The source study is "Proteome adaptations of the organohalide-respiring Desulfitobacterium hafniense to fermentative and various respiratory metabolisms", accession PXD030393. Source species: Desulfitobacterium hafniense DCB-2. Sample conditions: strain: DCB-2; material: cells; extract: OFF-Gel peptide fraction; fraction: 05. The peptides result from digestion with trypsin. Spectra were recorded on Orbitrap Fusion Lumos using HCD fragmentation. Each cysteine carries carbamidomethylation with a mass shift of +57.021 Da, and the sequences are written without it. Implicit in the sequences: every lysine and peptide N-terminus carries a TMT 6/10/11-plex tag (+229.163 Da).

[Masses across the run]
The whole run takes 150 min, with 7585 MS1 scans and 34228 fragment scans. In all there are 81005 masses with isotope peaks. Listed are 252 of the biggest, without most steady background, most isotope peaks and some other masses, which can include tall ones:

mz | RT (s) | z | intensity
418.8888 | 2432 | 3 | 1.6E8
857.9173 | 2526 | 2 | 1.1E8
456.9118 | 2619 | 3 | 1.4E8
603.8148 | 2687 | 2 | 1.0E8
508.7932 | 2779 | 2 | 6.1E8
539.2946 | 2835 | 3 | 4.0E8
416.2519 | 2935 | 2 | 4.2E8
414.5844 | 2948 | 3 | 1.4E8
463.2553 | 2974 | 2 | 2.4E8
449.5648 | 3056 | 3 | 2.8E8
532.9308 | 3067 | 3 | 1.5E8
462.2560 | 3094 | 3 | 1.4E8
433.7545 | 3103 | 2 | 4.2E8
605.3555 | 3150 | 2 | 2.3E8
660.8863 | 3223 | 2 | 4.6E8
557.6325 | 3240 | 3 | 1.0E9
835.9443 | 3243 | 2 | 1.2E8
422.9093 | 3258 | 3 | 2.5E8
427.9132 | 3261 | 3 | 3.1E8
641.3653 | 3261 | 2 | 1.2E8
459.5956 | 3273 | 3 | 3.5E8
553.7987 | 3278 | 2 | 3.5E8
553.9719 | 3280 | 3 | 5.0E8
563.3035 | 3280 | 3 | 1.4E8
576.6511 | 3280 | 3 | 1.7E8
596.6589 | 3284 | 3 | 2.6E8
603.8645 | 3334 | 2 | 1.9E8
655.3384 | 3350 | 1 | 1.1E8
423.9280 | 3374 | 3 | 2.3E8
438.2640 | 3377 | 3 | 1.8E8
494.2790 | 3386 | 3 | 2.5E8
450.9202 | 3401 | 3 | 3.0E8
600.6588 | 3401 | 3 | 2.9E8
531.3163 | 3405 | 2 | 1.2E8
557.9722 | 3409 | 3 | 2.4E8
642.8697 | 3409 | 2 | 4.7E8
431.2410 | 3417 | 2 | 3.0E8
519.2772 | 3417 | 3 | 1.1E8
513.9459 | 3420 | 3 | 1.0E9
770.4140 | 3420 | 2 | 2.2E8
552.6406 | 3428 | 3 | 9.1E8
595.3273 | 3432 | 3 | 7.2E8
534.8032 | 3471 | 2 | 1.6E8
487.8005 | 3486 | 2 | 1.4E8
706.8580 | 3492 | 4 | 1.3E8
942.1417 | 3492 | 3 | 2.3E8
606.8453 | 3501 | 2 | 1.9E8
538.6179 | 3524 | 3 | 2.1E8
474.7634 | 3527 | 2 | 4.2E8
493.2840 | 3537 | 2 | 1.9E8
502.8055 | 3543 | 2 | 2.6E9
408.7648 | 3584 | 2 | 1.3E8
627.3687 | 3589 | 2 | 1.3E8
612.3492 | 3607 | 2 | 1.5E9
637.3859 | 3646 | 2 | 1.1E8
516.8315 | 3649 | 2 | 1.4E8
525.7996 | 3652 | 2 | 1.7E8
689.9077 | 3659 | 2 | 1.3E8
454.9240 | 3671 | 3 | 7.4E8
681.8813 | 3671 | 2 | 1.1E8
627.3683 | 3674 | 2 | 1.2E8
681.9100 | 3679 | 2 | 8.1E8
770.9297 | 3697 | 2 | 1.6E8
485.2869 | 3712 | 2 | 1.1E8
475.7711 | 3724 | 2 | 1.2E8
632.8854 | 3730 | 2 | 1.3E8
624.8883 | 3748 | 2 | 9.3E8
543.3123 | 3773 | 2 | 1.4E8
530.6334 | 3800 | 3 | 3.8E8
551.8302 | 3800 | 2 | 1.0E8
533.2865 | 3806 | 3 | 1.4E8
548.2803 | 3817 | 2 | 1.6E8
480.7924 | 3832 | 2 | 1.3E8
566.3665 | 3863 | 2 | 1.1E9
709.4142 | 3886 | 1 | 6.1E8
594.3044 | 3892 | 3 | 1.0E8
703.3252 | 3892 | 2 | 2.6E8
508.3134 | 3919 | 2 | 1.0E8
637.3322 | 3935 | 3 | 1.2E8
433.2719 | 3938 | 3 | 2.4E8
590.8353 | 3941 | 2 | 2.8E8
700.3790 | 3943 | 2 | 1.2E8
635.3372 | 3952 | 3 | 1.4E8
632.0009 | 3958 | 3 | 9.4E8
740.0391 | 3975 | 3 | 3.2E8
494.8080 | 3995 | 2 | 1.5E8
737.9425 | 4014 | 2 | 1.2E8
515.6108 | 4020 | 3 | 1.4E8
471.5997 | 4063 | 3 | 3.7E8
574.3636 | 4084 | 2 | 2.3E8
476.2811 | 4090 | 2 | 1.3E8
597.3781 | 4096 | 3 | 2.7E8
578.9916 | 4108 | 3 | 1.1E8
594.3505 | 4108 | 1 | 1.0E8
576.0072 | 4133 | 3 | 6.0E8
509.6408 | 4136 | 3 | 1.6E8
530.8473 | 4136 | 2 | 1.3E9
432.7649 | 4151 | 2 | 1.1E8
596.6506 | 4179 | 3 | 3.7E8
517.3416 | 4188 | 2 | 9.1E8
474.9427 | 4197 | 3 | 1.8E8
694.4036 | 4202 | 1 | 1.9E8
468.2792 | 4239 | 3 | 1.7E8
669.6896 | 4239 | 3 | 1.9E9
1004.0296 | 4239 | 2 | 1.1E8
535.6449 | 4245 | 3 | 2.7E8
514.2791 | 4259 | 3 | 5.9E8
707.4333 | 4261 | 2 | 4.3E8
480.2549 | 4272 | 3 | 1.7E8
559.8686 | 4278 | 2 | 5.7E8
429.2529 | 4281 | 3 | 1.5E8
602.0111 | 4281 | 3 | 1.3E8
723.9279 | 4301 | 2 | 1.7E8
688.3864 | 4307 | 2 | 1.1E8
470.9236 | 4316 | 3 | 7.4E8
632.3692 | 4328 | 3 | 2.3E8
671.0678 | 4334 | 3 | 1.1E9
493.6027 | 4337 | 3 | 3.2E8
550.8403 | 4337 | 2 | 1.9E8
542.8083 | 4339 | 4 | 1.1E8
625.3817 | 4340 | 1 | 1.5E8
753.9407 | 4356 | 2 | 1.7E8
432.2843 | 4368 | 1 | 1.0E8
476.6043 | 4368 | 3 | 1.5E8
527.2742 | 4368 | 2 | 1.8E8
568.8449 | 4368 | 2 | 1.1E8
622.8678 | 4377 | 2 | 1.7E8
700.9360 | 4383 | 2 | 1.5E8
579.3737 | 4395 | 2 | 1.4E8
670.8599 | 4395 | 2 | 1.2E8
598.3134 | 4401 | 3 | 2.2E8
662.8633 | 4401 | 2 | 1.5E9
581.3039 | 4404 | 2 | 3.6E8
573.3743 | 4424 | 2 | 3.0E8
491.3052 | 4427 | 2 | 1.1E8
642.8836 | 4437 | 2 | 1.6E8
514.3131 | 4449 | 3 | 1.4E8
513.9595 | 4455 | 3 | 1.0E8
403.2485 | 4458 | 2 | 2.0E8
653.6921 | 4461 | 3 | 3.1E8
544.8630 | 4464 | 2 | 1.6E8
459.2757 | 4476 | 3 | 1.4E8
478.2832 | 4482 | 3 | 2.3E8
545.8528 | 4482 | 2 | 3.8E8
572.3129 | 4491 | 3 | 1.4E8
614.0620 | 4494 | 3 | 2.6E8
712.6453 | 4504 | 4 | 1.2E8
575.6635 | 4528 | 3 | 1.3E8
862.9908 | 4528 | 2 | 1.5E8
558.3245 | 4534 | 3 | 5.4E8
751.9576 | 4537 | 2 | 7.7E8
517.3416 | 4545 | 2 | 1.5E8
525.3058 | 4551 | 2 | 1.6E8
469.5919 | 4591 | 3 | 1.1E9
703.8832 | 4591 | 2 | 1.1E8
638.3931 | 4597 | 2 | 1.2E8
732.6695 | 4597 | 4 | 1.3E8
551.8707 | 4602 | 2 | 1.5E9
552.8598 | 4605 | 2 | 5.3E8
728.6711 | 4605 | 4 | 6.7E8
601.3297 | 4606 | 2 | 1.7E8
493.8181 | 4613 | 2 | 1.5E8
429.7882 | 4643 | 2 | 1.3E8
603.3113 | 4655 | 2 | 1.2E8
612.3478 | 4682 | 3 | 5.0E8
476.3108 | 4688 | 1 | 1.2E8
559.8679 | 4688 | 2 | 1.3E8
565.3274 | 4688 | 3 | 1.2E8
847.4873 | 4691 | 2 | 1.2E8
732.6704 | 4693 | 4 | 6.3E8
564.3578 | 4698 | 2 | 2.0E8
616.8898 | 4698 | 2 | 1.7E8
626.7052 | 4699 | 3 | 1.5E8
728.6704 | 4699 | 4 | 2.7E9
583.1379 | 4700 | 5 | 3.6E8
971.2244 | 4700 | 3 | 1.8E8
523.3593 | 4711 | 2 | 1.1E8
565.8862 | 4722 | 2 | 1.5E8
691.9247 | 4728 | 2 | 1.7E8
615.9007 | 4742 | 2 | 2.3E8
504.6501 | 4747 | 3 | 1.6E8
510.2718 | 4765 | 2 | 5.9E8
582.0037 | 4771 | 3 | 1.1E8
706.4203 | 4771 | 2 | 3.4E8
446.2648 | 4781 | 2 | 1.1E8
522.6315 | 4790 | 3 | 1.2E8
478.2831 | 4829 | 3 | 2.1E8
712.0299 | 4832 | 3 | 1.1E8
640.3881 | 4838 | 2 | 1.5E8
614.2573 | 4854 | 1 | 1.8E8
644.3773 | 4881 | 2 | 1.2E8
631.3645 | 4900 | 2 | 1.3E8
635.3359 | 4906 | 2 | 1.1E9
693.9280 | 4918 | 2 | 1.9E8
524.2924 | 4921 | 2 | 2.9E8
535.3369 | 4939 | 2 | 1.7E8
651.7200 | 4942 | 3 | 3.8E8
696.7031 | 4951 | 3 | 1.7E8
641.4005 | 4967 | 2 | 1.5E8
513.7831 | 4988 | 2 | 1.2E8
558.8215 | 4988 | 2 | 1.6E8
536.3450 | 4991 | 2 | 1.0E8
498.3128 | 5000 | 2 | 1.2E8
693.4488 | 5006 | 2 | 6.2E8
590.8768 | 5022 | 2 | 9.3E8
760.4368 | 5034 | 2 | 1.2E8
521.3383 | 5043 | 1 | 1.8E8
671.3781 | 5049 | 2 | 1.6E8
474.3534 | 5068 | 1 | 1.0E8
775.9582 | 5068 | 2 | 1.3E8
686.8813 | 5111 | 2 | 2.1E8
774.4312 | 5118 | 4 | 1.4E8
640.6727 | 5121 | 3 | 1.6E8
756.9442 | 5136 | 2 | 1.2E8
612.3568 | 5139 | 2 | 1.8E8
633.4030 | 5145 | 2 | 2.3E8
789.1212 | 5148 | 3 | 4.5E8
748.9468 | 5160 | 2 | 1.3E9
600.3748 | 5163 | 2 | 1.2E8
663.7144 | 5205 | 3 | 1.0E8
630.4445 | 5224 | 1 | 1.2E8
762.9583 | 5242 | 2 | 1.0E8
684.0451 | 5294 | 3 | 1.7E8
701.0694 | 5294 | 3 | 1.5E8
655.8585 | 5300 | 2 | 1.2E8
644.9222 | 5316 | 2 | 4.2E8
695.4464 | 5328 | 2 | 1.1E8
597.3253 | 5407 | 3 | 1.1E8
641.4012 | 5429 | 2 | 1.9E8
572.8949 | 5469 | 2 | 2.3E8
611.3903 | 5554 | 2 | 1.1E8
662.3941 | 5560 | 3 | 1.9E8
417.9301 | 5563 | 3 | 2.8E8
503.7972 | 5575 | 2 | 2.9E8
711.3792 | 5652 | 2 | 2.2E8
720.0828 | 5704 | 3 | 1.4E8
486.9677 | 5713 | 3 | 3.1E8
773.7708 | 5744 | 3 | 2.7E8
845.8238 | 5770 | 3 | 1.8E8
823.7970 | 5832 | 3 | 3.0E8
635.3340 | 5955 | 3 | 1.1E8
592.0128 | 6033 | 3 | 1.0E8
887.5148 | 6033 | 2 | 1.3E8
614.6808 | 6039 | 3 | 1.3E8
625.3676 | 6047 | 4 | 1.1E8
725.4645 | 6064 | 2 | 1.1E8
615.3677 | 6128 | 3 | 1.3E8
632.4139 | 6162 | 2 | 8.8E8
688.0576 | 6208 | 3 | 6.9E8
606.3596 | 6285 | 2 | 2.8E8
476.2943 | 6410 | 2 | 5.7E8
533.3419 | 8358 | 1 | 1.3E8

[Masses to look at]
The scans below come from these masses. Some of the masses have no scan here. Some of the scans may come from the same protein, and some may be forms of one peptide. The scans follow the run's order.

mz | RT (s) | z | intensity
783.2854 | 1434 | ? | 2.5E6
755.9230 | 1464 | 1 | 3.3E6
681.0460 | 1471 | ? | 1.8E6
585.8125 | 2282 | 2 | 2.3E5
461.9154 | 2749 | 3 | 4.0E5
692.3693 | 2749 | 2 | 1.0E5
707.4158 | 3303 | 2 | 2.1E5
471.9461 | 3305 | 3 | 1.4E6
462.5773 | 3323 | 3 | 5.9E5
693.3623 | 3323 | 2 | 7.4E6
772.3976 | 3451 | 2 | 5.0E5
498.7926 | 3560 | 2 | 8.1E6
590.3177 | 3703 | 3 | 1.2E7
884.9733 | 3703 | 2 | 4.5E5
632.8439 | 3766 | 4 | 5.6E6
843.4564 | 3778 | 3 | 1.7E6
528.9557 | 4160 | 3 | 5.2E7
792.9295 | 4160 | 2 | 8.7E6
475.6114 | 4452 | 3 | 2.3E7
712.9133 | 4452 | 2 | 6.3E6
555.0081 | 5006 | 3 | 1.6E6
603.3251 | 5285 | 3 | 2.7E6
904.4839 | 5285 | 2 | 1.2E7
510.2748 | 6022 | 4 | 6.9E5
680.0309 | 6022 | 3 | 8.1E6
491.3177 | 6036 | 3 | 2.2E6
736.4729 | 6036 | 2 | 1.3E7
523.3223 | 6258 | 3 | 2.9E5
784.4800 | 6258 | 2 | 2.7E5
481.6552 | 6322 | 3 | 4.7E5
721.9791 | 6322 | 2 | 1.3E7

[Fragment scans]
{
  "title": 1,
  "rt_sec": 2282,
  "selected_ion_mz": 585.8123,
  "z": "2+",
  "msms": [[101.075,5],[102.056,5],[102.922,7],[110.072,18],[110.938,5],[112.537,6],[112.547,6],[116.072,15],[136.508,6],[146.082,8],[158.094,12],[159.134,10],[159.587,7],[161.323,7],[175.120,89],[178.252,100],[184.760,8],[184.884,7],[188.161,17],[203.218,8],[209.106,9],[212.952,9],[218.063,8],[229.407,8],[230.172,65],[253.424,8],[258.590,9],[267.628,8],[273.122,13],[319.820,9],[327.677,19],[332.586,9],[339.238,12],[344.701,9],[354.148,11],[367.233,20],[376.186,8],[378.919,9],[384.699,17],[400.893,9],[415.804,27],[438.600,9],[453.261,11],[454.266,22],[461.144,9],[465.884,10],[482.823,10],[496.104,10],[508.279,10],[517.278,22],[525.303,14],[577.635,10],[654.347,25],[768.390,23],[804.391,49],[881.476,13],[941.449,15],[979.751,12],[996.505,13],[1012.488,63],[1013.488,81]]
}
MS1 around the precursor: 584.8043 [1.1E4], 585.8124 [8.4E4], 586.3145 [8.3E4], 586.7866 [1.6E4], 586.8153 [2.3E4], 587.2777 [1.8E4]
Top candidate: HSAENLDR
ID confidence: 99%
Protein: Methyl-accepting chemotaxis sensory transducer (Dhaf_0686, B8FVW4)
Fragment ions:
- 175.120: y(1)
- 230.172: tag ion
- 804.391: y(7)
- 654.347: b(4)
- 768.390: b(5)
- 454.266: b(2)
- 517.278: y(4)
- 367.233: b(1)
- 327.677: b(4)^2+
- 110.072: immonium H
- 384.699: b(5)^2+
- 525.303: b(3)
- 273.122: y(2)-NH3
- 996.505: b(7)
- 881.476: b(6)
- 339.238: a(1)
- 158.094: y(1)-NH3
- 376.186: b(5)-NH3^2+
- 102.056: immonium E

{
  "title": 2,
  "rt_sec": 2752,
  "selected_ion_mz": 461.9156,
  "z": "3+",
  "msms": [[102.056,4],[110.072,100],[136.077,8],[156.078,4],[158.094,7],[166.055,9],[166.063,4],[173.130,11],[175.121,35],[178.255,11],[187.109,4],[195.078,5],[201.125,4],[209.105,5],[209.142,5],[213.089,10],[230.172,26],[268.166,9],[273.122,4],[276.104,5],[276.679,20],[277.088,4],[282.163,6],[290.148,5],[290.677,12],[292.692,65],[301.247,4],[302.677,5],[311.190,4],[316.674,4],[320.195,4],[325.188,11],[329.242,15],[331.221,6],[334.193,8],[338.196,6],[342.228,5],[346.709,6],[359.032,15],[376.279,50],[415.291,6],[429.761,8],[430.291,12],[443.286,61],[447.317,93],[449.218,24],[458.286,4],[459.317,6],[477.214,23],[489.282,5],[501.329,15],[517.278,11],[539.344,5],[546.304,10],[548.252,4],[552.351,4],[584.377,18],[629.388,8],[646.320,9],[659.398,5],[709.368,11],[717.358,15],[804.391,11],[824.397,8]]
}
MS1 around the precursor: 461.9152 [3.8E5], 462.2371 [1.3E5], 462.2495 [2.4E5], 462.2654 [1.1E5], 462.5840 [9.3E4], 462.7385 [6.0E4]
Relative to scan 1, this peptide measures about 213.11 Da heavier. Recurring here: scan 1's y(1), y(4) and y(7).
Top candidate: VNHSAENLDR
ID confidence: 99%
Protein: Methyl-accepting chemotaxis sensory transducer (Dhaf_0686, B8FVW4)
Fragment ions:
- 110.072: immonium H
- 443.286: b(2)
- 175.121: y(1)
- 230.172: tag ion
- 717.358: y(6)
- 329.242: b(1)
- 290.677: b(3)^2+
- 804.391: y(7)
- 325.188: b(4)-H2O^2+
- 517.278: y(4)
- 646.320: y(5)
- 334.193: b(4)^2+
- 158.094: y(1)-NH3
- 282.163: b(3)-NH3^2+
- 415.291: a(2)
- 290.148: y(2)
- 301.247: a(1)
- 102.056: immonium E
- 273.122: y(2)-NH3
- 552.351: a(3)

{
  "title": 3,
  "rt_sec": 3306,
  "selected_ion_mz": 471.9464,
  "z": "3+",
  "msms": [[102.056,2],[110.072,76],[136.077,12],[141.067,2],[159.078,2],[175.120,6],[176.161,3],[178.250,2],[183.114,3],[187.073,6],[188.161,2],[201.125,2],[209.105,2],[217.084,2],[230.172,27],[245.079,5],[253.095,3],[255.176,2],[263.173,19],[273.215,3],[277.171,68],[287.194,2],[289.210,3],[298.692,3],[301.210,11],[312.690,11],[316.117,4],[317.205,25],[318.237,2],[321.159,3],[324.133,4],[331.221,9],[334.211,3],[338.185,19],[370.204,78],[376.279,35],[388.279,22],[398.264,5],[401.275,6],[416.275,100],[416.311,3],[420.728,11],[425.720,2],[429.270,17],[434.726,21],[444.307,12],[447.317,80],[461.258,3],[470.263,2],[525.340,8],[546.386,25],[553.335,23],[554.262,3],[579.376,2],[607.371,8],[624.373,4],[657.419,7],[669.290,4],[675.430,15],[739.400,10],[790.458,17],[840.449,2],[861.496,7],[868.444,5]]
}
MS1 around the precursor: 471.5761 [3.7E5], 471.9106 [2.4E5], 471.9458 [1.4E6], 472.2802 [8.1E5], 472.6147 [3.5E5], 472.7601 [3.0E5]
Top candidate: SVHADEVAK
ID confidence: 99%
Protein: Methyl-accepting chemotaxis sensory transducer (Dhaf_0686, B8FVW4)
Fragment ions:
- 416.275: b(2)
- 447.317: y(2)
- 370.204: b(5)^2+
- 110.072: immonium H
- 277.171: b(3)^2+
- 376.279: y(1)
- 230.172: tag ion
- 546.386: y(3)
- 317.205: b(1)
- 553.335: b(3)
- 388.279: a(2)
- 434.726: b(6)^2+
- 790.458: y(5)
- 675.430: y(4)
- 312.690: b(4)^2+
- 739.400: b(5)
- 525.340: a(3)
- 657.419: y(4)-H2O
- 861.496: y(6)
- 187.073: internal-AD
- 245.079: internal-DE
- 398.264: b(2)-H2O
- 868.444: b(6)
- 624.373: b(4)
- 324.133: internal-HAD
- 316.117: internal-ADE
- 289.210: a(1)
- 217.084: internal-DE-CO
- 102.056: immonium E
- 209.105: internal-HA
- 425.720: b(6)-H2O^2+
- 159.078: internal-AD-CO
- 840.449: a(6)

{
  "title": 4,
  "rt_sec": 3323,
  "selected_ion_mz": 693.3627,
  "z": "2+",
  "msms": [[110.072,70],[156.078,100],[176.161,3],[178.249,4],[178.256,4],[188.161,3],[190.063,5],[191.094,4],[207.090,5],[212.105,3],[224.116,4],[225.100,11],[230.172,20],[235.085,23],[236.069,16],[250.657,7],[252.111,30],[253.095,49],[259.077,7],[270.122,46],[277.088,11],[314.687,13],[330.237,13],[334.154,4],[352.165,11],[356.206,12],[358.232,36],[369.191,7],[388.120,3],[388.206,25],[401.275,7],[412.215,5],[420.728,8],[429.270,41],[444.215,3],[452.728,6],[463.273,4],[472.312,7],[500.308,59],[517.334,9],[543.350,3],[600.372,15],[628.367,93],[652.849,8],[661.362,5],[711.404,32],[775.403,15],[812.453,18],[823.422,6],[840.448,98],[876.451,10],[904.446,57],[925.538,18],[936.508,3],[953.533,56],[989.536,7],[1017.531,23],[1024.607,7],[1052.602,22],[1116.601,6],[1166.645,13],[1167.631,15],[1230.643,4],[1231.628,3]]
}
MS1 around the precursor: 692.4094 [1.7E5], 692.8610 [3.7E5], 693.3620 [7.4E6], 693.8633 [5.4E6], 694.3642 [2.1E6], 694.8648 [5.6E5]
Top candidate: QAAQM(ox)ELVNH
ID confidence: 99%
Protein: Methyl-accepting chemotaxis sensory transducer (Dhaf_0686, B8FVW4)
Fragment ions:
- 156.078: y(1)
- 840.448: b(6)-CH4SO
- 628.367: b(4)
- 110.072: immonium H
- 500.308: b(3)
- 904.446: b(6)
- 953.533: b(7)-CH4SO
- 253.095: y(2)-NH3
- 270.122: y(2)
- 429.270: b(2)
- 358.232: b(1)
- 711.404: b(5)-CH4SO
- 252.111: y(2)-H2O
- 1017.531: b(7)
- 1052.602: b(8)-CH4SO
- 230.172: tag ion
- 775.403: b(5)
- 600.372: a(4)
- 1166.645: b(9)-CH4SO
- 330.237: a(1)
- 277.088: internal-M(ox)E
- 352.165: y(3)-NH3
- 876.451: a(6)
- 472.312: a(3)
- 259.077: internal-M(ox)E-H2O
- 369.191: y(3)
- 401.275: a(2)
- 989.536: a(7)
- 1116.601: b(8)
- 661.362: parent-CH4SO^2+
- 1230.643: b(9)

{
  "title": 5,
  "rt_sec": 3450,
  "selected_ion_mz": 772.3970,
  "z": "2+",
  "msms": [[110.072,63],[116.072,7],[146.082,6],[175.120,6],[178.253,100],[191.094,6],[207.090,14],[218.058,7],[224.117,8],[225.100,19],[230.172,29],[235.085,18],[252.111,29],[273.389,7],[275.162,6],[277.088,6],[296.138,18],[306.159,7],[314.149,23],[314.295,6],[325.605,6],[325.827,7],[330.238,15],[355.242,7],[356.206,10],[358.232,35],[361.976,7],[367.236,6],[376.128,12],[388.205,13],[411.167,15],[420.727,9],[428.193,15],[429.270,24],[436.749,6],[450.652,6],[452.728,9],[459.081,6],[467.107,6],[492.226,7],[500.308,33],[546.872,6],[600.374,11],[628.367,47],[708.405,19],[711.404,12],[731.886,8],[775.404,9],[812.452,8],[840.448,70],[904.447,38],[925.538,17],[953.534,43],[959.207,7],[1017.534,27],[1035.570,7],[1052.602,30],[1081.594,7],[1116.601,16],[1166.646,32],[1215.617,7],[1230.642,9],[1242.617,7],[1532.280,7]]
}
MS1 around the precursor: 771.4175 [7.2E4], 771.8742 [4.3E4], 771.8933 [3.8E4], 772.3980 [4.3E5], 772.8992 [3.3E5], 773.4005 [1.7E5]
Against scan 4, the neutral mass is about 158.07 Da heavier. The peaks in common include that scan's b(2), b(3), b(4), b(5), b(6), b(7), b(8) and b(9). Shifted by that mass: scan 4's y(1) to 314.149 (y(3) here), y(2) to 428.193 (y(4) here).
Top candidate: QAAQM(ox)ELVNHSA
ID confidence: 99%
Protein: Methyl-accepting chemotaxis sensory transducer (Dhaf_0686, B8FVW4)
Fragment ions:
- 840.448: b(6)-CH4SO
- 110.072: immonium H
- 628.367: b(4)
- 953.534: b(7)-CH4SO
- 904.447: b(6)
- 358.232: b(1)
- 500.308: b(3)
- 1166.646: b(9)-CH4SO
- 1052.602: b(8)-CH4SO
- 230.172: tag ion
- 1017.534: b(7)
- 429.270: b(2)
- 314.149: y(3)
- 296.138: y(3)-H2O
- 1116.601: b(8)
- 428.193: y(4)
- 330.238: a(1)
- 411.167: y(4)-NH3
- 711.404: b(5)-CH4SO
- 600.374: a(4)
- 775.404: b(5)
- 1230.642: b(9)

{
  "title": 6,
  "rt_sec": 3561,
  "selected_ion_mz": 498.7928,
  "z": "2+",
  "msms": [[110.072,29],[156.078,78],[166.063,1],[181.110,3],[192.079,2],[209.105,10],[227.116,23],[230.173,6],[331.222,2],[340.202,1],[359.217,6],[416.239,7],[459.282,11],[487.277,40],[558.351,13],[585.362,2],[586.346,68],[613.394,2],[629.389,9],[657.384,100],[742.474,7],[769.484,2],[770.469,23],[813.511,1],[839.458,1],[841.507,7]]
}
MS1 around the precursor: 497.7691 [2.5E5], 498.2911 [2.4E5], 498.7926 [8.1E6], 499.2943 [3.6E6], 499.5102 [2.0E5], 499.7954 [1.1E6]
Top candidate: EGAVAIAH
ID confidence: 99%
Protein: Argininosuccinate synthase (argG, B8FWX2)
Fragment ions:
- 657.384: b(5)
- 156.078: y(1)
- 586.346: b(4)
- 487.277: b(3)
- 110.072: immonium H
- 770.469: b(6)
- 227.116: y(2)
- 558.351: a(4)
- 459.282: a(3)
- 209.105: y(2)-H2O
- 629.389: a(5)
- 416.239: b(2)
- 841.507: b(7)
- 742.474: a(6)
- 359.217: b(1)
- 230.173: tag ion
- 331.222: a(1)
- 340.202: y(3)
- 813.511: a(7)

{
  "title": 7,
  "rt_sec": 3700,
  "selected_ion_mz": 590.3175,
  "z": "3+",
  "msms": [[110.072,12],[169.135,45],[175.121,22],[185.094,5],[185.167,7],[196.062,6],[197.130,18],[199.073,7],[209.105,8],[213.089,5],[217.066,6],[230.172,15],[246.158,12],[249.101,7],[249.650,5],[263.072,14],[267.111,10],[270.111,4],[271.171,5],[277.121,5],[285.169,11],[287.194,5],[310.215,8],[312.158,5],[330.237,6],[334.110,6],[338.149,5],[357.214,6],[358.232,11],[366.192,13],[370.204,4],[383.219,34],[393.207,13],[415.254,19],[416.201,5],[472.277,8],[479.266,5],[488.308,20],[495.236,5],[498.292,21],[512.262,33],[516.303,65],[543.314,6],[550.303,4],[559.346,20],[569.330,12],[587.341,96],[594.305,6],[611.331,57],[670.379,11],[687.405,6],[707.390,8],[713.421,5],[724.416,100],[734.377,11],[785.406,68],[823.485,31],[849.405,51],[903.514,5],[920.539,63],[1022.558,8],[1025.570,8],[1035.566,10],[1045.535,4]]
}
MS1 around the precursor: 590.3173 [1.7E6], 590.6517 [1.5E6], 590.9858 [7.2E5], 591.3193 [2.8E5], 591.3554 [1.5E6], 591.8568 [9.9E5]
Top candidate: GAGTAM(ox)DPVLVEHAR
ID confidence: 99%
Protein: Metal dependent phosphohydrolase (Dhaf_4392, B8FVJ5)
Fragment ions:
- 724.416: y(6)
- 587.341: b(5)
- 785.406: b(7)-CH4SO
- 516.303: b(4)
- 920.539: y(8)
- 611.331: y(5)
- 849.405: b(7)
- 169.135: internal-PV-CO
- 383.219: y(3)
- 512.262: y(4)
- 823.485: y(7)
- 175.121: y(1)
- 498.292: b(4)-H2O
- 559.346: a(5)
- 488.308: a(4)
- 415.254: b(3)
- 197.130: internal-PV
- 230.172: tag ion
- 263.072: internal-M(ox)D
- 366.192: y(3)-NH3
- 569.330: b(5)-H2O
- 110.072: immonium H
- 246.158: y(2)
- 358.232: b(2)
- 734.377: b(6)
- 670.379: b(6)-CH4SO
- 1035.566: y(9)
- 267.111: internal-EH
- 310.215: internal-PVL
- 707.390: y(6)-NH3
- 209.105: internal-HA
- 249.101: internal-EH-H2O
- 334.110: internal-AM(ox)D
- 330.237: a(2)
- 594.305: y(5)-NH3
- 338.149: internal-EHA
- 495.236: y(4)-NH3
- 903.514: y(8)-NH3
- 287.194: b(1)
- 312.158: internal-DPV
- 185.094: internal-DP-CO
- 479.266: internal-LVEH
- 213.089: internal-DP
- 1045.535: b(9)

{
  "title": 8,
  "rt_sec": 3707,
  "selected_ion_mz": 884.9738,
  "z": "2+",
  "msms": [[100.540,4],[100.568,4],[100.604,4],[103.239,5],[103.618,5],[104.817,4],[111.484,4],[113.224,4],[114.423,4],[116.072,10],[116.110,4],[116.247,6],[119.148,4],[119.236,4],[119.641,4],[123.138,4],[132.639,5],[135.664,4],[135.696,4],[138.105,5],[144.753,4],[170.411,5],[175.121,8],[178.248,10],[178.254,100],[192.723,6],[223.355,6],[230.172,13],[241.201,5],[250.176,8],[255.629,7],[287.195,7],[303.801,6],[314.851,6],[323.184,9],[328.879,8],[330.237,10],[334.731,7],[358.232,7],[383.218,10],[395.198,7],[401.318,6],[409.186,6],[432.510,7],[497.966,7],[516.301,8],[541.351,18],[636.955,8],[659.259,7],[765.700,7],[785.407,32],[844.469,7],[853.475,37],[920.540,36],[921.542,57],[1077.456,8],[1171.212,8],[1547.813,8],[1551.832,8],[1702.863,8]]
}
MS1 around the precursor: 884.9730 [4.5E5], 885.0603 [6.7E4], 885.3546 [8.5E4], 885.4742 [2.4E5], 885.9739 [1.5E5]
The same neutral mass as scan 7, in a different charge state and at about the same time. Shared peaks include that scan's b(1), b(2), b(4), y(1), y(3) and y(8).
Top candidate: GAGTAM(ox)DPVLVEHAR
ID confidence: 90%
Protein: Metal dependent phosphohydrolase (Dhaf_4392, B8FVJ5)
Fragment ions:
- 920.540: y(8)
- 785.407: b(7)-CH4SO
- 230.172: tag ion
- 383.218: y(3)
- 330.237: a(2)
- 516.301: b(4)
- 175.121: y(1)
- 358.232: b(2)
- 287.195: b(1)

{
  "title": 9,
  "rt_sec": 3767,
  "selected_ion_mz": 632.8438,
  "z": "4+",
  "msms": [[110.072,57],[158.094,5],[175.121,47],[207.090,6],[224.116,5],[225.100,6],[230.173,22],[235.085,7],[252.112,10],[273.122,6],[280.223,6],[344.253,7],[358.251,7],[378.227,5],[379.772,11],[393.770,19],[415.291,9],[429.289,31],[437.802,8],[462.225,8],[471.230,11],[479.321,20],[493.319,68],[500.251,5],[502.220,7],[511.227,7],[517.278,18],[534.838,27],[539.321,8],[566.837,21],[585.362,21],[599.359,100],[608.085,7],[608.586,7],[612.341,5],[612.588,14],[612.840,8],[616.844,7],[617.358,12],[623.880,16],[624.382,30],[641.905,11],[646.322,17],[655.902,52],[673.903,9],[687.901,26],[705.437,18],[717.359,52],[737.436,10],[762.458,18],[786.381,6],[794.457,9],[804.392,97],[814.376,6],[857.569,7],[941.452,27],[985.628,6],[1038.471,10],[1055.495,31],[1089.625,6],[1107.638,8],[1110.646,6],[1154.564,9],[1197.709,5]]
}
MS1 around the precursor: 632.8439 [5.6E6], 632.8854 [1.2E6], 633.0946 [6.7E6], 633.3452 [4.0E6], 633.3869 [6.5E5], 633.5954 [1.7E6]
Against scan 2, this peptide measures about 1144.62 Da heavier. Recurring here: scan 2's y(1), y(4), y(5), y(6) and y(7).
Top candidate: KQAAQM(ox)ELVNHSAENLDR
ID confidence: 99%
Protein: Methyl-accepting chemotaxis sensory transducer (Dhaf_0686, B8FVW4)
Fragment ions:
- 804.392: y(7)
- 493.319: b(5)^2+
- 110.072: immonium H
- 717.359: y(6)
- 175.121: y(1)
- 1055.495: y(9)
- 429.289: b(4)^2+
- 941.452: y(8)
- 687.901: b(8)^2+
- 230.173: tag ion
- 566.837: b(6)^2+
- 393.770: b(3)^2+
- 517.278: y(4)
- 646.322: y(5)
- 471.230: y(8)^2+
- 252.112: internal-NH
- 737.436: b(9)^2+
- 1038.471: y(9)-NH3
- 1154.564: y(10)
- 794.457: b(10)^2+
- 462.225: y(8)-H2O^2+
- 857.569: b(4)
- 616.844: parent-CH4SO^4+
- 358.251: b(2)^2+
- 985.628: b(5)
- 786.381: y(7)-H2O
- 273.122: y(2)-NH3
- 225.100: internal-HS
- 207.090: internal-HS-H2O
- 158.094: y(1)-NH3
- 224.116: internal-NH-CO
- 1197.709: b(7)-CH4SO
- 500.251: y(4)-NH3

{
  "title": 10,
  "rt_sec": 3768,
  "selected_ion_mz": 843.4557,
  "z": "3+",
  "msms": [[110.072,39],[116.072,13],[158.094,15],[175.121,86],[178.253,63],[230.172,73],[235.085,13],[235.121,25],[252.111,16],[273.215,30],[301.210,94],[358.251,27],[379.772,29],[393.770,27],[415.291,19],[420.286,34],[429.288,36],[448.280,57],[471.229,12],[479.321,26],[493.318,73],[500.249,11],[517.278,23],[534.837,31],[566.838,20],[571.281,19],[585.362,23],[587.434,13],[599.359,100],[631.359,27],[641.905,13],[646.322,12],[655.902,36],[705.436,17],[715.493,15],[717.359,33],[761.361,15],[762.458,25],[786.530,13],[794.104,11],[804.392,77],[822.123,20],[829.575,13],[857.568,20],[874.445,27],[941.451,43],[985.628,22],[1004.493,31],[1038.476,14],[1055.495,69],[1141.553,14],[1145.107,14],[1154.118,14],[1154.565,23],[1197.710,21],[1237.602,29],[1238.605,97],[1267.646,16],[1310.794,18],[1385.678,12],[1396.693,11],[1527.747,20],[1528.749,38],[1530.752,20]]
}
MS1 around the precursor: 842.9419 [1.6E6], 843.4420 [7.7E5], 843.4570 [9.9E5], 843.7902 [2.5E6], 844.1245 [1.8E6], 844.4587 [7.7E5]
Same neutral mass as scan 9, at another charge and at about the same time. Shared peaks include that scan's y(4), y(5), y(6), y(7), y(8), y(8)^2+, y(9) and y(10).
Top candidate: KQAAQM(ox)ELVNHSAENLDR
ID confidence: 99%
Protein: Methyl-accepting chemotaxis sensory transducer (Dhaf_0686, B8FVW4)
Fragment ions:
- 175.121: y(1)
- 804.392: y(7)
- 493.318: b(5)^2+
- 230.172: tag ion
- 1055.495: y(9)
- 941.451: y(8)
- 110.072: immonium H
- 429.288: b(4)^2+
- 420.286: b(4)-H2O^2+
- 717.359: y(6)
- 393.770: b(3)^2+
- 358.251: b(2)^2+
- 631.359: b(7)^2+
- 517.278: y(4)
- 1154.565: y(10)
- 985.628: b(5)
- 1197.710: b(7)-CH4SO
- 566.838: b(6)^2+
- 822.123: parent-CH4SO^3+
- 857.568: b(4)
- 1310.794: b(8)-CH4SO
- 1267.646: y(11)
- 252.111: internal-NH
- 715.493: b(2)
- 158.094: y(1)-NH3
- 1038.476: y(9)-NH3
- 587.434: b(1)
- 786.530: b(3)
- 829.575: a(4)
- 471.229: y(8)^2+
- 646.322: y(5)
- 500.249: y(4)-NH3
- 1396.693: y(12)

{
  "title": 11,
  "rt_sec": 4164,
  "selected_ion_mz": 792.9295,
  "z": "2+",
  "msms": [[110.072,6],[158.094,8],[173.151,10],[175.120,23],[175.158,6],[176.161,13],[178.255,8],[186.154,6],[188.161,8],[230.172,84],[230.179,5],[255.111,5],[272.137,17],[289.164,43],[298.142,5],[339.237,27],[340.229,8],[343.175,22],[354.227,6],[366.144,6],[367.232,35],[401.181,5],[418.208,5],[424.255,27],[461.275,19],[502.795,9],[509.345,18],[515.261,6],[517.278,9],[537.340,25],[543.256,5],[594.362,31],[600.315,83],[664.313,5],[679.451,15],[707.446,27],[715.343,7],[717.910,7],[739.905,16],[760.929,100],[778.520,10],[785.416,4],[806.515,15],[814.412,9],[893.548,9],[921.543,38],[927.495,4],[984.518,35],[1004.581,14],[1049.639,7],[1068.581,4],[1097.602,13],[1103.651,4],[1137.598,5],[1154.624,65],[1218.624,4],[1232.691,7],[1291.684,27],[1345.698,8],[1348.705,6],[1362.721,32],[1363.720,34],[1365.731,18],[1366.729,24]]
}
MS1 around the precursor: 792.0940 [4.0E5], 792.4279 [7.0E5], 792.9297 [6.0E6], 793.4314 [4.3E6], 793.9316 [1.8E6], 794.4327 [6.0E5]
Top candidate: HGIGIVDM(ox)VENR
ID confidence: 99%
Protein: Argininosuccinate synthase (argG, B8FWX2)
Fragment ions:
- 760.929: parent-CH4SO^2+
- 230.172: tag ion
- 600.315: y(5)-CH4SO
- 1154.624: y(11)-CH4SO
- 289.164: y(2)
- 921.543: b(7)
- 367.232: b(1)
- 984.518: y(9)-CH4SO
- 594.362: b(4)
- 707.446: b(5)
- 339.237: a(1)
- 424.255: b(2)
- 537.340: b(3)
- 175.120: y(1)
- 461.275: b(7)^2+
- 509.345: a(3)
- 272.137: y(2)-NH3
- 679.451: a(5)
- 806.515: b(6)
- 1004.581: b(8)-CH4SO
- 1097.602: y(10)-CH4SO
- 778.520: a(6)
- 814.412: y(7)-CH4SO
- 517.278: y(4)
- 893.548: a(7)
- 158.094: y(1)-NH3
- 715.343: y(6)-CH4SO
- 1232.691: b(10)-CH4SO
- 110.072: immonium H
- 664.313: y(5)
- 418.208: y(3)
- 401.181: y(3)-NH3
- 927.495: y(8)-CH4SO
- 1103.651: b(9)-CH4SO
- 1218.624: y(11)
- 1068.581: b(8)

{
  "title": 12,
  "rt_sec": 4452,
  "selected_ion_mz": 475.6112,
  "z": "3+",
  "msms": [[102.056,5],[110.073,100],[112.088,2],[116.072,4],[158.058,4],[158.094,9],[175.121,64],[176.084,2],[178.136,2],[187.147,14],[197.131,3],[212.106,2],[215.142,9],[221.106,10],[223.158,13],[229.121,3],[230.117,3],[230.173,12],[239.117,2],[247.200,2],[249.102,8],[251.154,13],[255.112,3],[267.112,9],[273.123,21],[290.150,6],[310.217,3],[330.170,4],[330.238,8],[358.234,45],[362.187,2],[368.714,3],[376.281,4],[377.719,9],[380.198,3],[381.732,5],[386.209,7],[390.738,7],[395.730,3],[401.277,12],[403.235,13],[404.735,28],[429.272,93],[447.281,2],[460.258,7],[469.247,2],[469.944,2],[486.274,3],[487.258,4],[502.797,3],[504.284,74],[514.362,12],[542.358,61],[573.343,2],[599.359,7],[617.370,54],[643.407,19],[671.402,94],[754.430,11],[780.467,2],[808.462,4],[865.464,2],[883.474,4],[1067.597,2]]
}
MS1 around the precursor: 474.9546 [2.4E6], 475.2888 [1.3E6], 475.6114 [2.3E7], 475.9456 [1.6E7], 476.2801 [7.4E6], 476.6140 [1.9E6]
Top candidate: QALEHLTLDR
ID confidence: 99%
Protein: Argininosuccinate synthase (argG, B8FWX2)
Fragment ions:
- 110.073: immonium H
- 671.402: b(4)
- 429.272: b(2)
- 504.284: y(4)
- 175.121: y(1)
- 542.358: b(3)
- 617.370: y(5)
- 358.234: b(1)
- 404.735: b(5)^2+
- 273.123: y(2)-NH3
- 643.407: a(4)
- 187.147: internal-LT-CO
- 403.235: y(3)
- 223.158: internal-HL-CO
- 251.154: internal-HL
- 230.173: tag ion
- 401.277: a(2)
- 514.362: a(3)
- 754.430: y(6)
- 377.719: y(6)^2+
- 267.112: internal-EH
- 158.094: y(1)-NH3
- 215.142: internal-LT
- 249.102: internal-EH-H2O
- 330.238: a(1)
- 386.209: y(3)-NH3
- 599.359: y(5)-H2O
- 290.150: y(2)
- 102.056: immonium E
- 487.258: y(4)-NH3
- 808.462: b(5)
- 883.474: y(7)
- 330.170: internal-TLD
- 197.131: internal-LT-H2O
- 486.274: y(4)-H2O
- 380.198: internal-LEH
- 368.714: y(6)-H2O^2+
- 229.121: internal-LD
- 395.730: b(5)-H2O^2+
- 502.797: b(7)-H2O^2+
- 780.467: a(5)
- 239.117: internal-EH-CO
- 1067.597: y(9)
- 865.464: y(7)-H2O
- 362.187: internal-LEH-H2O
- 112.088: immonium R-NH3

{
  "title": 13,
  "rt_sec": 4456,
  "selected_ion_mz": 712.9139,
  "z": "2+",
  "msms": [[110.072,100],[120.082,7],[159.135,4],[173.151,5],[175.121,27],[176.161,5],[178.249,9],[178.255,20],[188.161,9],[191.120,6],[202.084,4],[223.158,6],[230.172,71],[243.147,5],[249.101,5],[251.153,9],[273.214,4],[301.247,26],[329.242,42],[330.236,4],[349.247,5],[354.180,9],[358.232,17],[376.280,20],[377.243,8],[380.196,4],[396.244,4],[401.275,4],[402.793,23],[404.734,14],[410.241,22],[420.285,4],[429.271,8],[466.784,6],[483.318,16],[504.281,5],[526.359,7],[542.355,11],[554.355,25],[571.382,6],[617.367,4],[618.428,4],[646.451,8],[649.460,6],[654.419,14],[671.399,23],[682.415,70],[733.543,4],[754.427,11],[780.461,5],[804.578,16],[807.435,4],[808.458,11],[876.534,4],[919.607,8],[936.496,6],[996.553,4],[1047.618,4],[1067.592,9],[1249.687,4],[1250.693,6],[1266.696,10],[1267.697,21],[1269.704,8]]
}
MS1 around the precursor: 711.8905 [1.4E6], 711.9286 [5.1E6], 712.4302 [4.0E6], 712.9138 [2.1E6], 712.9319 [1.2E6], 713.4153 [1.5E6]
The same neutral mass as scan 12, at another charge and at about the same time. Recurring here: scan 12's b(4), b(5), b(5)^2+, y(1), y(4), y(5), y(6) and y(9).
Top candidate: QALEHLTLDR
ID confidence: 99%
Protein: Argininosuccinate synthase (argG, B8FWX2)
Fragment ions:
- 110.072: immonium H
- 230.172: tag ion
- 175.121: y(1)
- 671.399: b(4)
- 358.232: b(1)
- 404.734: b(5)^2+
- 542.355: b(3)
- 808.458: b(5)
- 754.427: y(6)
- 1067.592: y(9)
- 429.271: b(2)
- 780.461: a(5)
- 504.281: y(4)
- 996.553: y(8)
- 330.236: a(1)
- 617.367: y(5)
- 380.196: internal-LEH
- 401.275: a(2)

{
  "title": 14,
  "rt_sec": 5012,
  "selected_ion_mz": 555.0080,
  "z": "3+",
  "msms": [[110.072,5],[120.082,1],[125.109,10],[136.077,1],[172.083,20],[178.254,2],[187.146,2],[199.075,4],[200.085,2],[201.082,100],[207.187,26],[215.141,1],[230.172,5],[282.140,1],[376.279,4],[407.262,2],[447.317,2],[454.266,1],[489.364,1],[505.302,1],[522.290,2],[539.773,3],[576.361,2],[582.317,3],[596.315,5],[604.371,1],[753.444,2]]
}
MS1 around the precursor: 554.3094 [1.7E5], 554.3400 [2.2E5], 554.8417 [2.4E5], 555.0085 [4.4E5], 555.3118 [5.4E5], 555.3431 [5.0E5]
Top candidate: GFAVVAEEVRK
ID confidence: 90%
Protein: Methyl-accepting chemotaxis sensory transducer (Dhaf_0686, B8FVW4)
Fragment ions:
- 230.172: tag ion
- 376.279: y(1)
- 604.371: b(4)
- 505.302: b(3)
- 120.082: immonium F

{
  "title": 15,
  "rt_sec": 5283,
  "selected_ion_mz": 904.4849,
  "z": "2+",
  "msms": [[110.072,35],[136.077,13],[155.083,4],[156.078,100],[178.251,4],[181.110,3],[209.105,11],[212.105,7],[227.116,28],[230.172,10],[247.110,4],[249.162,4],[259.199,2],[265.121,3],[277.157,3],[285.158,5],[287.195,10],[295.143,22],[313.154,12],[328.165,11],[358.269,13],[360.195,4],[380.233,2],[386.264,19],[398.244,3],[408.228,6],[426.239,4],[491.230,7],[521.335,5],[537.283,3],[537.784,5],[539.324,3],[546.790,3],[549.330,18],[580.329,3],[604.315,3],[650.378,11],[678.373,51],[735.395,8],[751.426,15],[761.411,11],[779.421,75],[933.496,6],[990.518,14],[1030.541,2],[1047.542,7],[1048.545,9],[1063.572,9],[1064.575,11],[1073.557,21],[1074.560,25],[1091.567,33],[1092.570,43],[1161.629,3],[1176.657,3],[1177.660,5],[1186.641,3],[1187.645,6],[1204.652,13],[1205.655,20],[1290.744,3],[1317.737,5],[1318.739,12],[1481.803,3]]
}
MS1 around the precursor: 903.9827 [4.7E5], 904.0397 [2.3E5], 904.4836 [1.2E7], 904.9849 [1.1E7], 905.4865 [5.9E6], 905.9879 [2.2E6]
Top candidate: GVYETPGGTILYTAH
ID confidence: 99%
Protein: Argininosuccinate synthase (argG, B8FWX2)
Fragment ions:
- 156.078: y(1)
- 779.421: b(5)
- 678.373: b(4)
- 1092.570: b(9) 13C
- 110.072: immonium H
- 1091.567: b(9)
- 227.116: y(2)
- 1074.560: b(9)-H2O 13C
- 1073.557: b(9)-H2O
- 386.264: b(2)
- 549.330: b(3)
- 751.426: a(5)
- 990.518: b(8)
- 136.077: immonium Y
- 1204.652: b(10)
- 358.269: a(2)
- 313.154: internal-TPGG
- 328.165: y(3)
- 650.378: a(4)
- 1064.575: a(9) 13C
- 761.411: b(5)-H2O
- 209.105: y(2)-H2O
- 287.195: b(1)
- 230.172: tag ion
- 1063.572: a(9)
- 491.230: y(4)
- 212.105: internal-PGG
- 933.496: b(7)
- 521.335: a(3)
- 1317.737: b(11)
- 426.239: internal-PGGTI
- 249.162: internal-LY-CO
- 155.083: internal-PG
- 247.110: internal-YT-H2O
- 1176.657: a(10)
- 1186.641: b(10)-H2O
- 539.324: internal-PGGTIL
- 604.315: y(5)
- 277.157: internal-LY
- 265.121: internal-YT
- 259.199: a(1)

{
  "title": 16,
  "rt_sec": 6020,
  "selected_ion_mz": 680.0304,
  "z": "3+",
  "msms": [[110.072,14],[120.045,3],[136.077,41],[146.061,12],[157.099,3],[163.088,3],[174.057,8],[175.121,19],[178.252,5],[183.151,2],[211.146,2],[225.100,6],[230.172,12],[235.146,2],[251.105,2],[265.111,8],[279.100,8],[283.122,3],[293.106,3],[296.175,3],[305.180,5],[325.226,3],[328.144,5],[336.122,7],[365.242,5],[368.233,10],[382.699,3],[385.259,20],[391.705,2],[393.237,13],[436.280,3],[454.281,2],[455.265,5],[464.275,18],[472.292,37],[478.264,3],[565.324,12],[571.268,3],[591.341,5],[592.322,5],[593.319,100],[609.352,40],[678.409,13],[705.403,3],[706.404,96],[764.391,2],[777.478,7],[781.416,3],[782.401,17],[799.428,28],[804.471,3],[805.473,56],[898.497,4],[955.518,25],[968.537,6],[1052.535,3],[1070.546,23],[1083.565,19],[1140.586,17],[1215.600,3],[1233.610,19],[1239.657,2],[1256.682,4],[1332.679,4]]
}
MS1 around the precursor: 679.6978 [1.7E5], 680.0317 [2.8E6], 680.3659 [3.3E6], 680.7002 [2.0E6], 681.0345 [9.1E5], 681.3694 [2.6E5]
Top candidate: YAELVYDGVW(kyn)HSPLR
ID confidence: 90%
Protein: Argininosuccinate synthase (argG, B8FWX2)
Fragment ions:
- 593.319: b(3)
- 706.404: b(4)
- 805.473: b(5)
- 136.077: immonium Y
- 609.352: y(5)
- 472.292: y(4)
- 799.428: y(6)
- 955.518: y(8)
- 1070.546: y(9)
- 385.259: y(3)
- 1233.610: y(10)
- 1083.565: b(7)
- 175.121: y(1)
- 464.275: b(2)
- 1140.586: b(8)
- 782.401: y(6)-NH3
- 110.072: immonium H
- 393.237: b(1)
- 678.409: a(4)
- 565.324: a(3)
- 230.172: tag ion
- 368.233: y(3)-NH3
- 279.100: internal-YD
- 336.122: internal-YDG
- 777.478: a(5)
- 968.537: b(6)
- 225.100: internal-HS
- 592.322: y(5)-NH3
- 328.144: internal-W(kyn)H
- 455.265: y(4)-NH3
- 305.180: y(5)^2+
- 591.341: y(5)-H2O
- 365.242: a(1)
- 898.497: y(7)
- 1332.679: y(11)
- 157.099: internal-GV
- 1215.600: y(10)-H2O
- 296.175: y(5)-H2O^2+
- 781.416: y(6)-H2O
- 436.280: a(2)
- 478.264: y(8)^2+
- 1052.535: y(9)-H2O
- 183.151: internal-PL-CO
- 1239.657: b(9)
- 454.281: y(4)-H2O
- 251.105: internal-YD-CO
- 211.146: internal-PL
- 391.705: y(6)-NH3^2+

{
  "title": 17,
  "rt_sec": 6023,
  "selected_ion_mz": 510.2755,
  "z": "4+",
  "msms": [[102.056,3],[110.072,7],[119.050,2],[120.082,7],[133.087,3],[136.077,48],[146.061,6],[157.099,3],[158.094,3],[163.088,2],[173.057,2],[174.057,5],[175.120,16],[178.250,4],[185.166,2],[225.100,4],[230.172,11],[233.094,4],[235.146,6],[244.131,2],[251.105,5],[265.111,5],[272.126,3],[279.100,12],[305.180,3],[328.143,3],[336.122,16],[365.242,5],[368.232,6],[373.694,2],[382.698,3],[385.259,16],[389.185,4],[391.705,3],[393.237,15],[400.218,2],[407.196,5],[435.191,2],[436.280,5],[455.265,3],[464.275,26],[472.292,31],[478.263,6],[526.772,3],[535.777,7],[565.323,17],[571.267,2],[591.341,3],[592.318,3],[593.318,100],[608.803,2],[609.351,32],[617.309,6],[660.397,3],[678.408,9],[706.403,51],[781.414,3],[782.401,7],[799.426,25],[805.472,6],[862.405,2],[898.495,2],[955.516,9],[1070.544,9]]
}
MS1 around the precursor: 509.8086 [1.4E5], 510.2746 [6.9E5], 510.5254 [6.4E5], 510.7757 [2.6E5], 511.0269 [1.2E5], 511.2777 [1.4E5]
The same neutral mass as scan 16, in a different charge state and at about the same time. Recurring here: scan 16's y(4), y(5), y(5)^2+, y(6), y(7), y(8), y(8)^2+ and y(9).
Top candidate: YAELVYDGVW(kyn)HSPLR
ID confidence: 90%
Protein: Argininosuccinate synthase (argG, B8FWX2)
Fragment ions:
- 593.318: b(3)
- 706.403: b(4)
- 136.077: immonium Y
- 609.351: y(5)
- 472.292: y(4)
- 464.275: b(2)
- 799.426: y(6)
- 565.323: a(3)
- 336.122: internal-YDG
- 175.120: y(1)
- 385.259: y(3)
- 393.237: b(1)
- 279.100: internal-YD
- 230.172: tag ion
- 955.516: y(8)
- 1070.544: y(9)
- 678.408: a(4)
- 782.401: y(6)-NH3
- 110.072: immonium H
- 535.777: y(9)^2+
- 805.472: b(5)
- 617.309: y(10)^2+
- 478.263: y(8)^2+
- 368.232: y(3)-NH3
- 365.242: a(1)
- 251.105: internal-YD-CO
- 436.280: a(2)
- 225.100: internal-HS
- 272.126: internal-DGV
- 591.341: y(5)-H2O
- 781.414: y(6)-H2O
- 391.705: y(6)-NH3^2+
- 102.056: immonium E
- 305.180: y(5)^2+
- 157.099: internal-GV
- 455.265: y(4)-NH3
- 526.772: y(9)-H2O^2+
- 328.143: internal-W(kyn)H
- 158.094: y(1)-NH3
- 435.191: internal-VYDG
- 400.218: y(6)^2+
- 898.495: y(7)
- 173.057: internal-DG

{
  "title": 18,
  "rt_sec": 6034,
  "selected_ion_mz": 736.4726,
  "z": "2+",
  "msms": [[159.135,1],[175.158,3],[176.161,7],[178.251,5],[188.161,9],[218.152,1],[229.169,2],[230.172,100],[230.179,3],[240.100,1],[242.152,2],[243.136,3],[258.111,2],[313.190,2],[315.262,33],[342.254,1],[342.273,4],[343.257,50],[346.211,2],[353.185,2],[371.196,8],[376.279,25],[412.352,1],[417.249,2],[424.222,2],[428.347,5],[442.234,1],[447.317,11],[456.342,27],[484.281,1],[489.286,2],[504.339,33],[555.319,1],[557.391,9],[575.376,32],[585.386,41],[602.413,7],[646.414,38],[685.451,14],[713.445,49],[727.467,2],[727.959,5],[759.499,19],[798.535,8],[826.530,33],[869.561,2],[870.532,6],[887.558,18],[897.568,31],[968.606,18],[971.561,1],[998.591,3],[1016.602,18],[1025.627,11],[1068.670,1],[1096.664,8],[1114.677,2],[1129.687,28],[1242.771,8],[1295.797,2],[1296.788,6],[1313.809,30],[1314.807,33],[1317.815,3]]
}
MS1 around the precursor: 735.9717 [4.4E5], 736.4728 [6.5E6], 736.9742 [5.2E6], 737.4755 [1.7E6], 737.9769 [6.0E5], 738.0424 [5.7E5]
Top candidate: ILEQLAAGAK
ID confidence: 99%
Protein: Methyl-accepting chemotaxis sensory transducer (Dhaf_0686, B8FVW4)
Fragment ions:
- 230.172: tag ion
- 343.257: b(1)
- 713.445: b(4)
- 585.386: b(3)
- 646.414: y(5)
- 315.262: a(1)
- 504.339: y(3)
- 826.530: b(5)
- 575.376: y(4)
- 897.568: b(6)
- 1129.687: y(9)
- 456.342: b(2)
- 376.279: y(1)
- 759.499: y(6)
- 1016.602: y(8)
- 968.606: b(7)
- 887.558: y(7)
- 685.451: a(4)
- 447.317: y(2)
- 1025.627: b(8)
- 557.391: a(3)
- 1096.664: b(9)
- 798.535: a(5)
- 371.196: internal-LEQ
- 870.532: y(7)-NH3
- 727.959: parent-NH3^2+
- 428.347: a(2)
- 998.591: y(8)-H2O
- 243.136: internal-LE
- 727.467: parent-H2O^2+
- 258.111: internal-EQ
- 313.190: internal-QLA
- 353.185: internal-LEQ-H2O
- 242.152: internal-QL
- 442.234: internal-EQLA
- 1068.670: a(9)
- 484.281: internal-LEQL
- 240.100: internal-EQ-H2O

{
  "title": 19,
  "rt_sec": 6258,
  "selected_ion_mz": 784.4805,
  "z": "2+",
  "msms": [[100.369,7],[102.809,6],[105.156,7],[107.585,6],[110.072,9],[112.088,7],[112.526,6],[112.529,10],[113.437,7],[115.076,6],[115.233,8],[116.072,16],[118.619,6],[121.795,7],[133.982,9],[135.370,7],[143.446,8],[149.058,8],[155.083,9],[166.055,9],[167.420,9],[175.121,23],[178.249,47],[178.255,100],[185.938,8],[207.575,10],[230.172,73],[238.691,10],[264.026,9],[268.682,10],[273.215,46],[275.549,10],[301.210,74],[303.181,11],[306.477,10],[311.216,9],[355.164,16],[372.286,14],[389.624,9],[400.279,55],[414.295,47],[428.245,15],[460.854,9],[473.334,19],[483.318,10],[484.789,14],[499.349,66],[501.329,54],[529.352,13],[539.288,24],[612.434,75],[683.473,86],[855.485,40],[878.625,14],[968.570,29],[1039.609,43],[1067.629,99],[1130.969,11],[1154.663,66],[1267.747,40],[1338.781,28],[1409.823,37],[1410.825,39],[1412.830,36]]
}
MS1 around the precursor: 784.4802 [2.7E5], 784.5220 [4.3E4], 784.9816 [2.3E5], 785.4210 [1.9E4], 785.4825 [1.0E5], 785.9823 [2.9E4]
Top candidate: ALSPGEALAIIQR
ID confidence: 99%
Protein: Metal dependent phosphohydrolase (Dhaf_4392, B8FVJ5)
Fragment ions:
- 1067.629: y(10)
- 301.210: b(1)
- 230.172: tag ion
- 1154.663: y(11)
- 501.329: b(3)
- 414.295: b(2)
- 273.215: a(1)
- 1039.609: b(9)
- 855.485: b(7)
- 1267.747: y(12)
- 968.570: b(8)
- 539.288: internal-PGEALA
- 175.121: y(1)
- 473.334: a(3)
- 355.164: internal-PGEA
- 529.352: y(4)
- 303.181: y(2)
- 483.318: b(3)-H2O
- 112.088: immonium R-NH3

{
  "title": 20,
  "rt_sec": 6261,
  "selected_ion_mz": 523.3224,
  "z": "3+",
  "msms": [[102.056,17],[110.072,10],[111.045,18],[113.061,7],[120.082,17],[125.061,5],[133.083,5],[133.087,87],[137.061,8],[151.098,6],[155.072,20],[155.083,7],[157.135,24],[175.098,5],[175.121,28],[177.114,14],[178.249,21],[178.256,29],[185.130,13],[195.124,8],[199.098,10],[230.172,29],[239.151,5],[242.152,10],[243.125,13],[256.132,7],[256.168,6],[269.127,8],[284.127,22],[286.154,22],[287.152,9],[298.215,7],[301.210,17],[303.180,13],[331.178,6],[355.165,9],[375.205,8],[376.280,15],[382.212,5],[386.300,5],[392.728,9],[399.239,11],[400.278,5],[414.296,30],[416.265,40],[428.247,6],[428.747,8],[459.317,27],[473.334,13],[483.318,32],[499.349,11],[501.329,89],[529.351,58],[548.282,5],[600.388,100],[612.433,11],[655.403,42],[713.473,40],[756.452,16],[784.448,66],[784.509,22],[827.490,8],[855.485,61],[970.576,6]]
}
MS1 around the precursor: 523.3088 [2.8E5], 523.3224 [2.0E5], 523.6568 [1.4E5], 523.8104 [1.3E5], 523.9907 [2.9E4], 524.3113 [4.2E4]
The same neutral mass as scan 19, at another charge and at about the same time. Recurring here: that scan's b(1), b(2), b(3), b(7), y(1), y(2) and y(4).
Top candidate: ALSPGEALAIIQR
ID confidence: 99%
Protein: Metal dependent phosphohydrolase (Dhaf_4392, B8FVJ5)
Fragment ions:
- 600.388: y(5)
- 501.329: b(3)
- 784.448: b(6)
- 855.485: b(7)
- 529.351: y(4)
- 655.403: b(5)
- 713.473: y(6)
- 416.265: y(3)
- 483.318: b(3)-H2O
- 414.296: b(2)
- 230.172: tag ion
- 175.121: y(1)
- 157.135: internal-AL-CO
- 284.127: internal-PGE
- 286.154: y(2)-NH3
- 784.509: y(7)
- 301.210: b(1)
- 102.056: immonium E
- 756.452: a(6)
- 473.334: a(3)
- 185.130: internal-AL
- 303.180: y(2)
- 399.239: y(3)-NH3
- 242.152: internal-IQ
- 355.165: internal-PGEA
- 827.490: a(7)
- 298.215: internal-LAI
- 155.083: internal-PG
- 970.576: y(9)
- 256.168: internal-ALA
- 386.300: a(2)

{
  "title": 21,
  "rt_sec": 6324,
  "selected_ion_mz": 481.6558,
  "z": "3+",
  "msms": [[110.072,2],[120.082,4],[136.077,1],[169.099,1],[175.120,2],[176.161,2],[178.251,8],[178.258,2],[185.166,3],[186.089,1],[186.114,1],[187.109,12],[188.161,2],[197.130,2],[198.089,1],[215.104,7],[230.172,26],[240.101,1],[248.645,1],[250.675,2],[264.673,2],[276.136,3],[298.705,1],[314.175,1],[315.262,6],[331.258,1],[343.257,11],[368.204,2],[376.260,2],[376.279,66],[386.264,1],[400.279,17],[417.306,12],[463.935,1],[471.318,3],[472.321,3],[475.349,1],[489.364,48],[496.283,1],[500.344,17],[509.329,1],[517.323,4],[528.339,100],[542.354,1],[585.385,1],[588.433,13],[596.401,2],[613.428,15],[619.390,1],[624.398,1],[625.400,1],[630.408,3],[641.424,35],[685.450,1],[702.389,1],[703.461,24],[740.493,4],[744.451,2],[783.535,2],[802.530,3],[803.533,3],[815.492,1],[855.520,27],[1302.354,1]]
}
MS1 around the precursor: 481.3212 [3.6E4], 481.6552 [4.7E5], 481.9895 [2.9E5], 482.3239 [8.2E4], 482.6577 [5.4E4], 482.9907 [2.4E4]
Top candidate: IGQIVDVIK
ID confidence: 99%
Protein: Methyl-accepting chemotaxis sensory transducer (Dhaf_0686, B8FVW4)
Fragment ions:
- 528.339: b(3)
- 376.279: y(1)
- 489.364: y(2)
- 641.424: b(4)
- 855.520: b(6)
- 230.172: tag ion
- 703.461: y(4)
- 500.344: a(3)
- 400.279: b(2)
- 613.428: a(4)
- 588.433: y(3)
- 187.109: internal-VD-CO
- 343.257: b(1)
- 215.104: internal-VD
- 315.262: a(1)
- 740.493: b(5)
- 803.533: y(5) 13C
- 802.530: y(5)
- 624.398: b(4)-NH3
- 685.450: y(4)-H2O
- 314.175: internal-VDV
- 186.089: internal-GQ

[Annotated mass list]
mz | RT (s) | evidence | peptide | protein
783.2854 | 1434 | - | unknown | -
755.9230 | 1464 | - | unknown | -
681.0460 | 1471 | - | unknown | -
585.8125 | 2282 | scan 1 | HSAENLDR | Methyl-accepting chemotaxis sensory transducer (B8FVW4)
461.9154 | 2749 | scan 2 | VNHSAENLDR | Methyl-accepting chemotaxis sensory transducer (B8FVW4)
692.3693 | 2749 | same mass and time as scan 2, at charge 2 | VNHSAENLDR | Methyl-accepting chemotaxis sensory transducer (B8FVW4)
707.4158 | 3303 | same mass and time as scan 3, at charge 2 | SVHADEVAK | Methyl-accepting chemotaxis sensory transducer (B8FVW4)
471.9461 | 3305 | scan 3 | SVHADEVAK | Methyl-accepting chemotaxis sensory transducer (B8FVW4)
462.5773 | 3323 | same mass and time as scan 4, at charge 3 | QAAQM(ox)ELVNH | Methyl-accepting chemotaxis sensory transducer (B8FVW4)
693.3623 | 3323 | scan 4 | QAAQM(ox)ELVNH | Methyl-accepting chemotaxis sensory transducer (B8FVW4)
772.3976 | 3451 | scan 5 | QAAQM(ox)ELVNHSA | Methyl-accepting chemotaxis sensory transducer (B8FVW4)
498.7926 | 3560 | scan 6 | EGAVAIAH | argG
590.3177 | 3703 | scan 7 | GAGTAM(ox)DPVLVEHAR | Metal dependent phosphohydrolase (B8FVJ5)
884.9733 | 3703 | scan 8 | GAGTAM(ox)DPVLVEHAR | Metal dependent phosphohydrolase (B8FVJ5)
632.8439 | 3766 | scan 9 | KQAAQM(ox)ELVNHSAENLDR | Methyl-accepting chemotaxis sensory transducer (B8FVW4)
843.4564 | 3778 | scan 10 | KQAAQM(ox)ELVNHSAENLDR | Methyl-accepting chemotaxis sensory transducer (B8FVW4)
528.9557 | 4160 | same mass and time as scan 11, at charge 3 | HGIGIVDM(ox)VENR | argG
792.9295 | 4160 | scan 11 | HGIGIVDM(ox)VENR | argG
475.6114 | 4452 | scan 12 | QALEHLTLDR | argG
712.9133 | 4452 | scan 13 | QALEHLTLDR | argG
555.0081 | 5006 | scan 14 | GFAVVAEEVRK | Methyl-accepting chemotaxis sensory transducer (B8FVW4)
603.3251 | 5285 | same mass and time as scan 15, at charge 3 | GVYETPGGTILYTAH | argG
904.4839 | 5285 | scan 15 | GVYETPGGTILYTAH | argG
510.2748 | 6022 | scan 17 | YAELVYDGVW(kyn)HSPLR | argG
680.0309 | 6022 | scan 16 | YAELVYDGVW(kyn)HSPLR | argG
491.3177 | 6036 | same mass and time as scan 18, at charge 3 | ILEQLAAGAK | Methyl-accepting chemotaxis sensory transducer (B8FVW4)
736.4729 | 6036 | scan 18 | ILEQLAAGAK | Methyl-accepting chemotaxis sensory transducer (B8FVW4)
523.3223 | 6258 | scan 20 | ALSPGEALAIIQR | Metal dependent phosphohydrolase (B8FVJ5)
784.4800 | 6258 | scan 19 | ALSPGEALAIIQR | Metal dependent phosphohydrolase (B8FVJ5)
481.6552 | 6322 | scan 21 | IGQIVDVIK | Methyl-accepting chemotaxis sensory transducer (B8FVW4)
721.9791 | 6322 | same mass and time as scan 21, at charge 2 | IGQIVDVIK | Methyl-accepting chemotaxis sensory transducer (B8FVW4)

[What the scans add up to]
- Scans 1, 2, 3, 4, 5, 9, 10, 14, 18 and 21: 9 peptides of Methyl-accepting chemotaxis sensory transducer (Dhaf_0686, B8FVW4). These scans cover residues 153-162, 179-187, 241-249, 275-285 and 394-411 of its 425 residues.
- Scans 6, 11, 12, 13, 15, 16 and 17: 5 peptides of Argininosuccinate synthase (argG, B8FWX2). These scans cover residues 107-114, 250-261, 269-293 and 306-320 of its 401 residues.
- Scans 7, 8, 19 and 20: 2 peptides of Metal dependent phosphohydrolase (Dhaf_4392, B8FVJ5). These scans cover residues 376-403 of its 407 residues.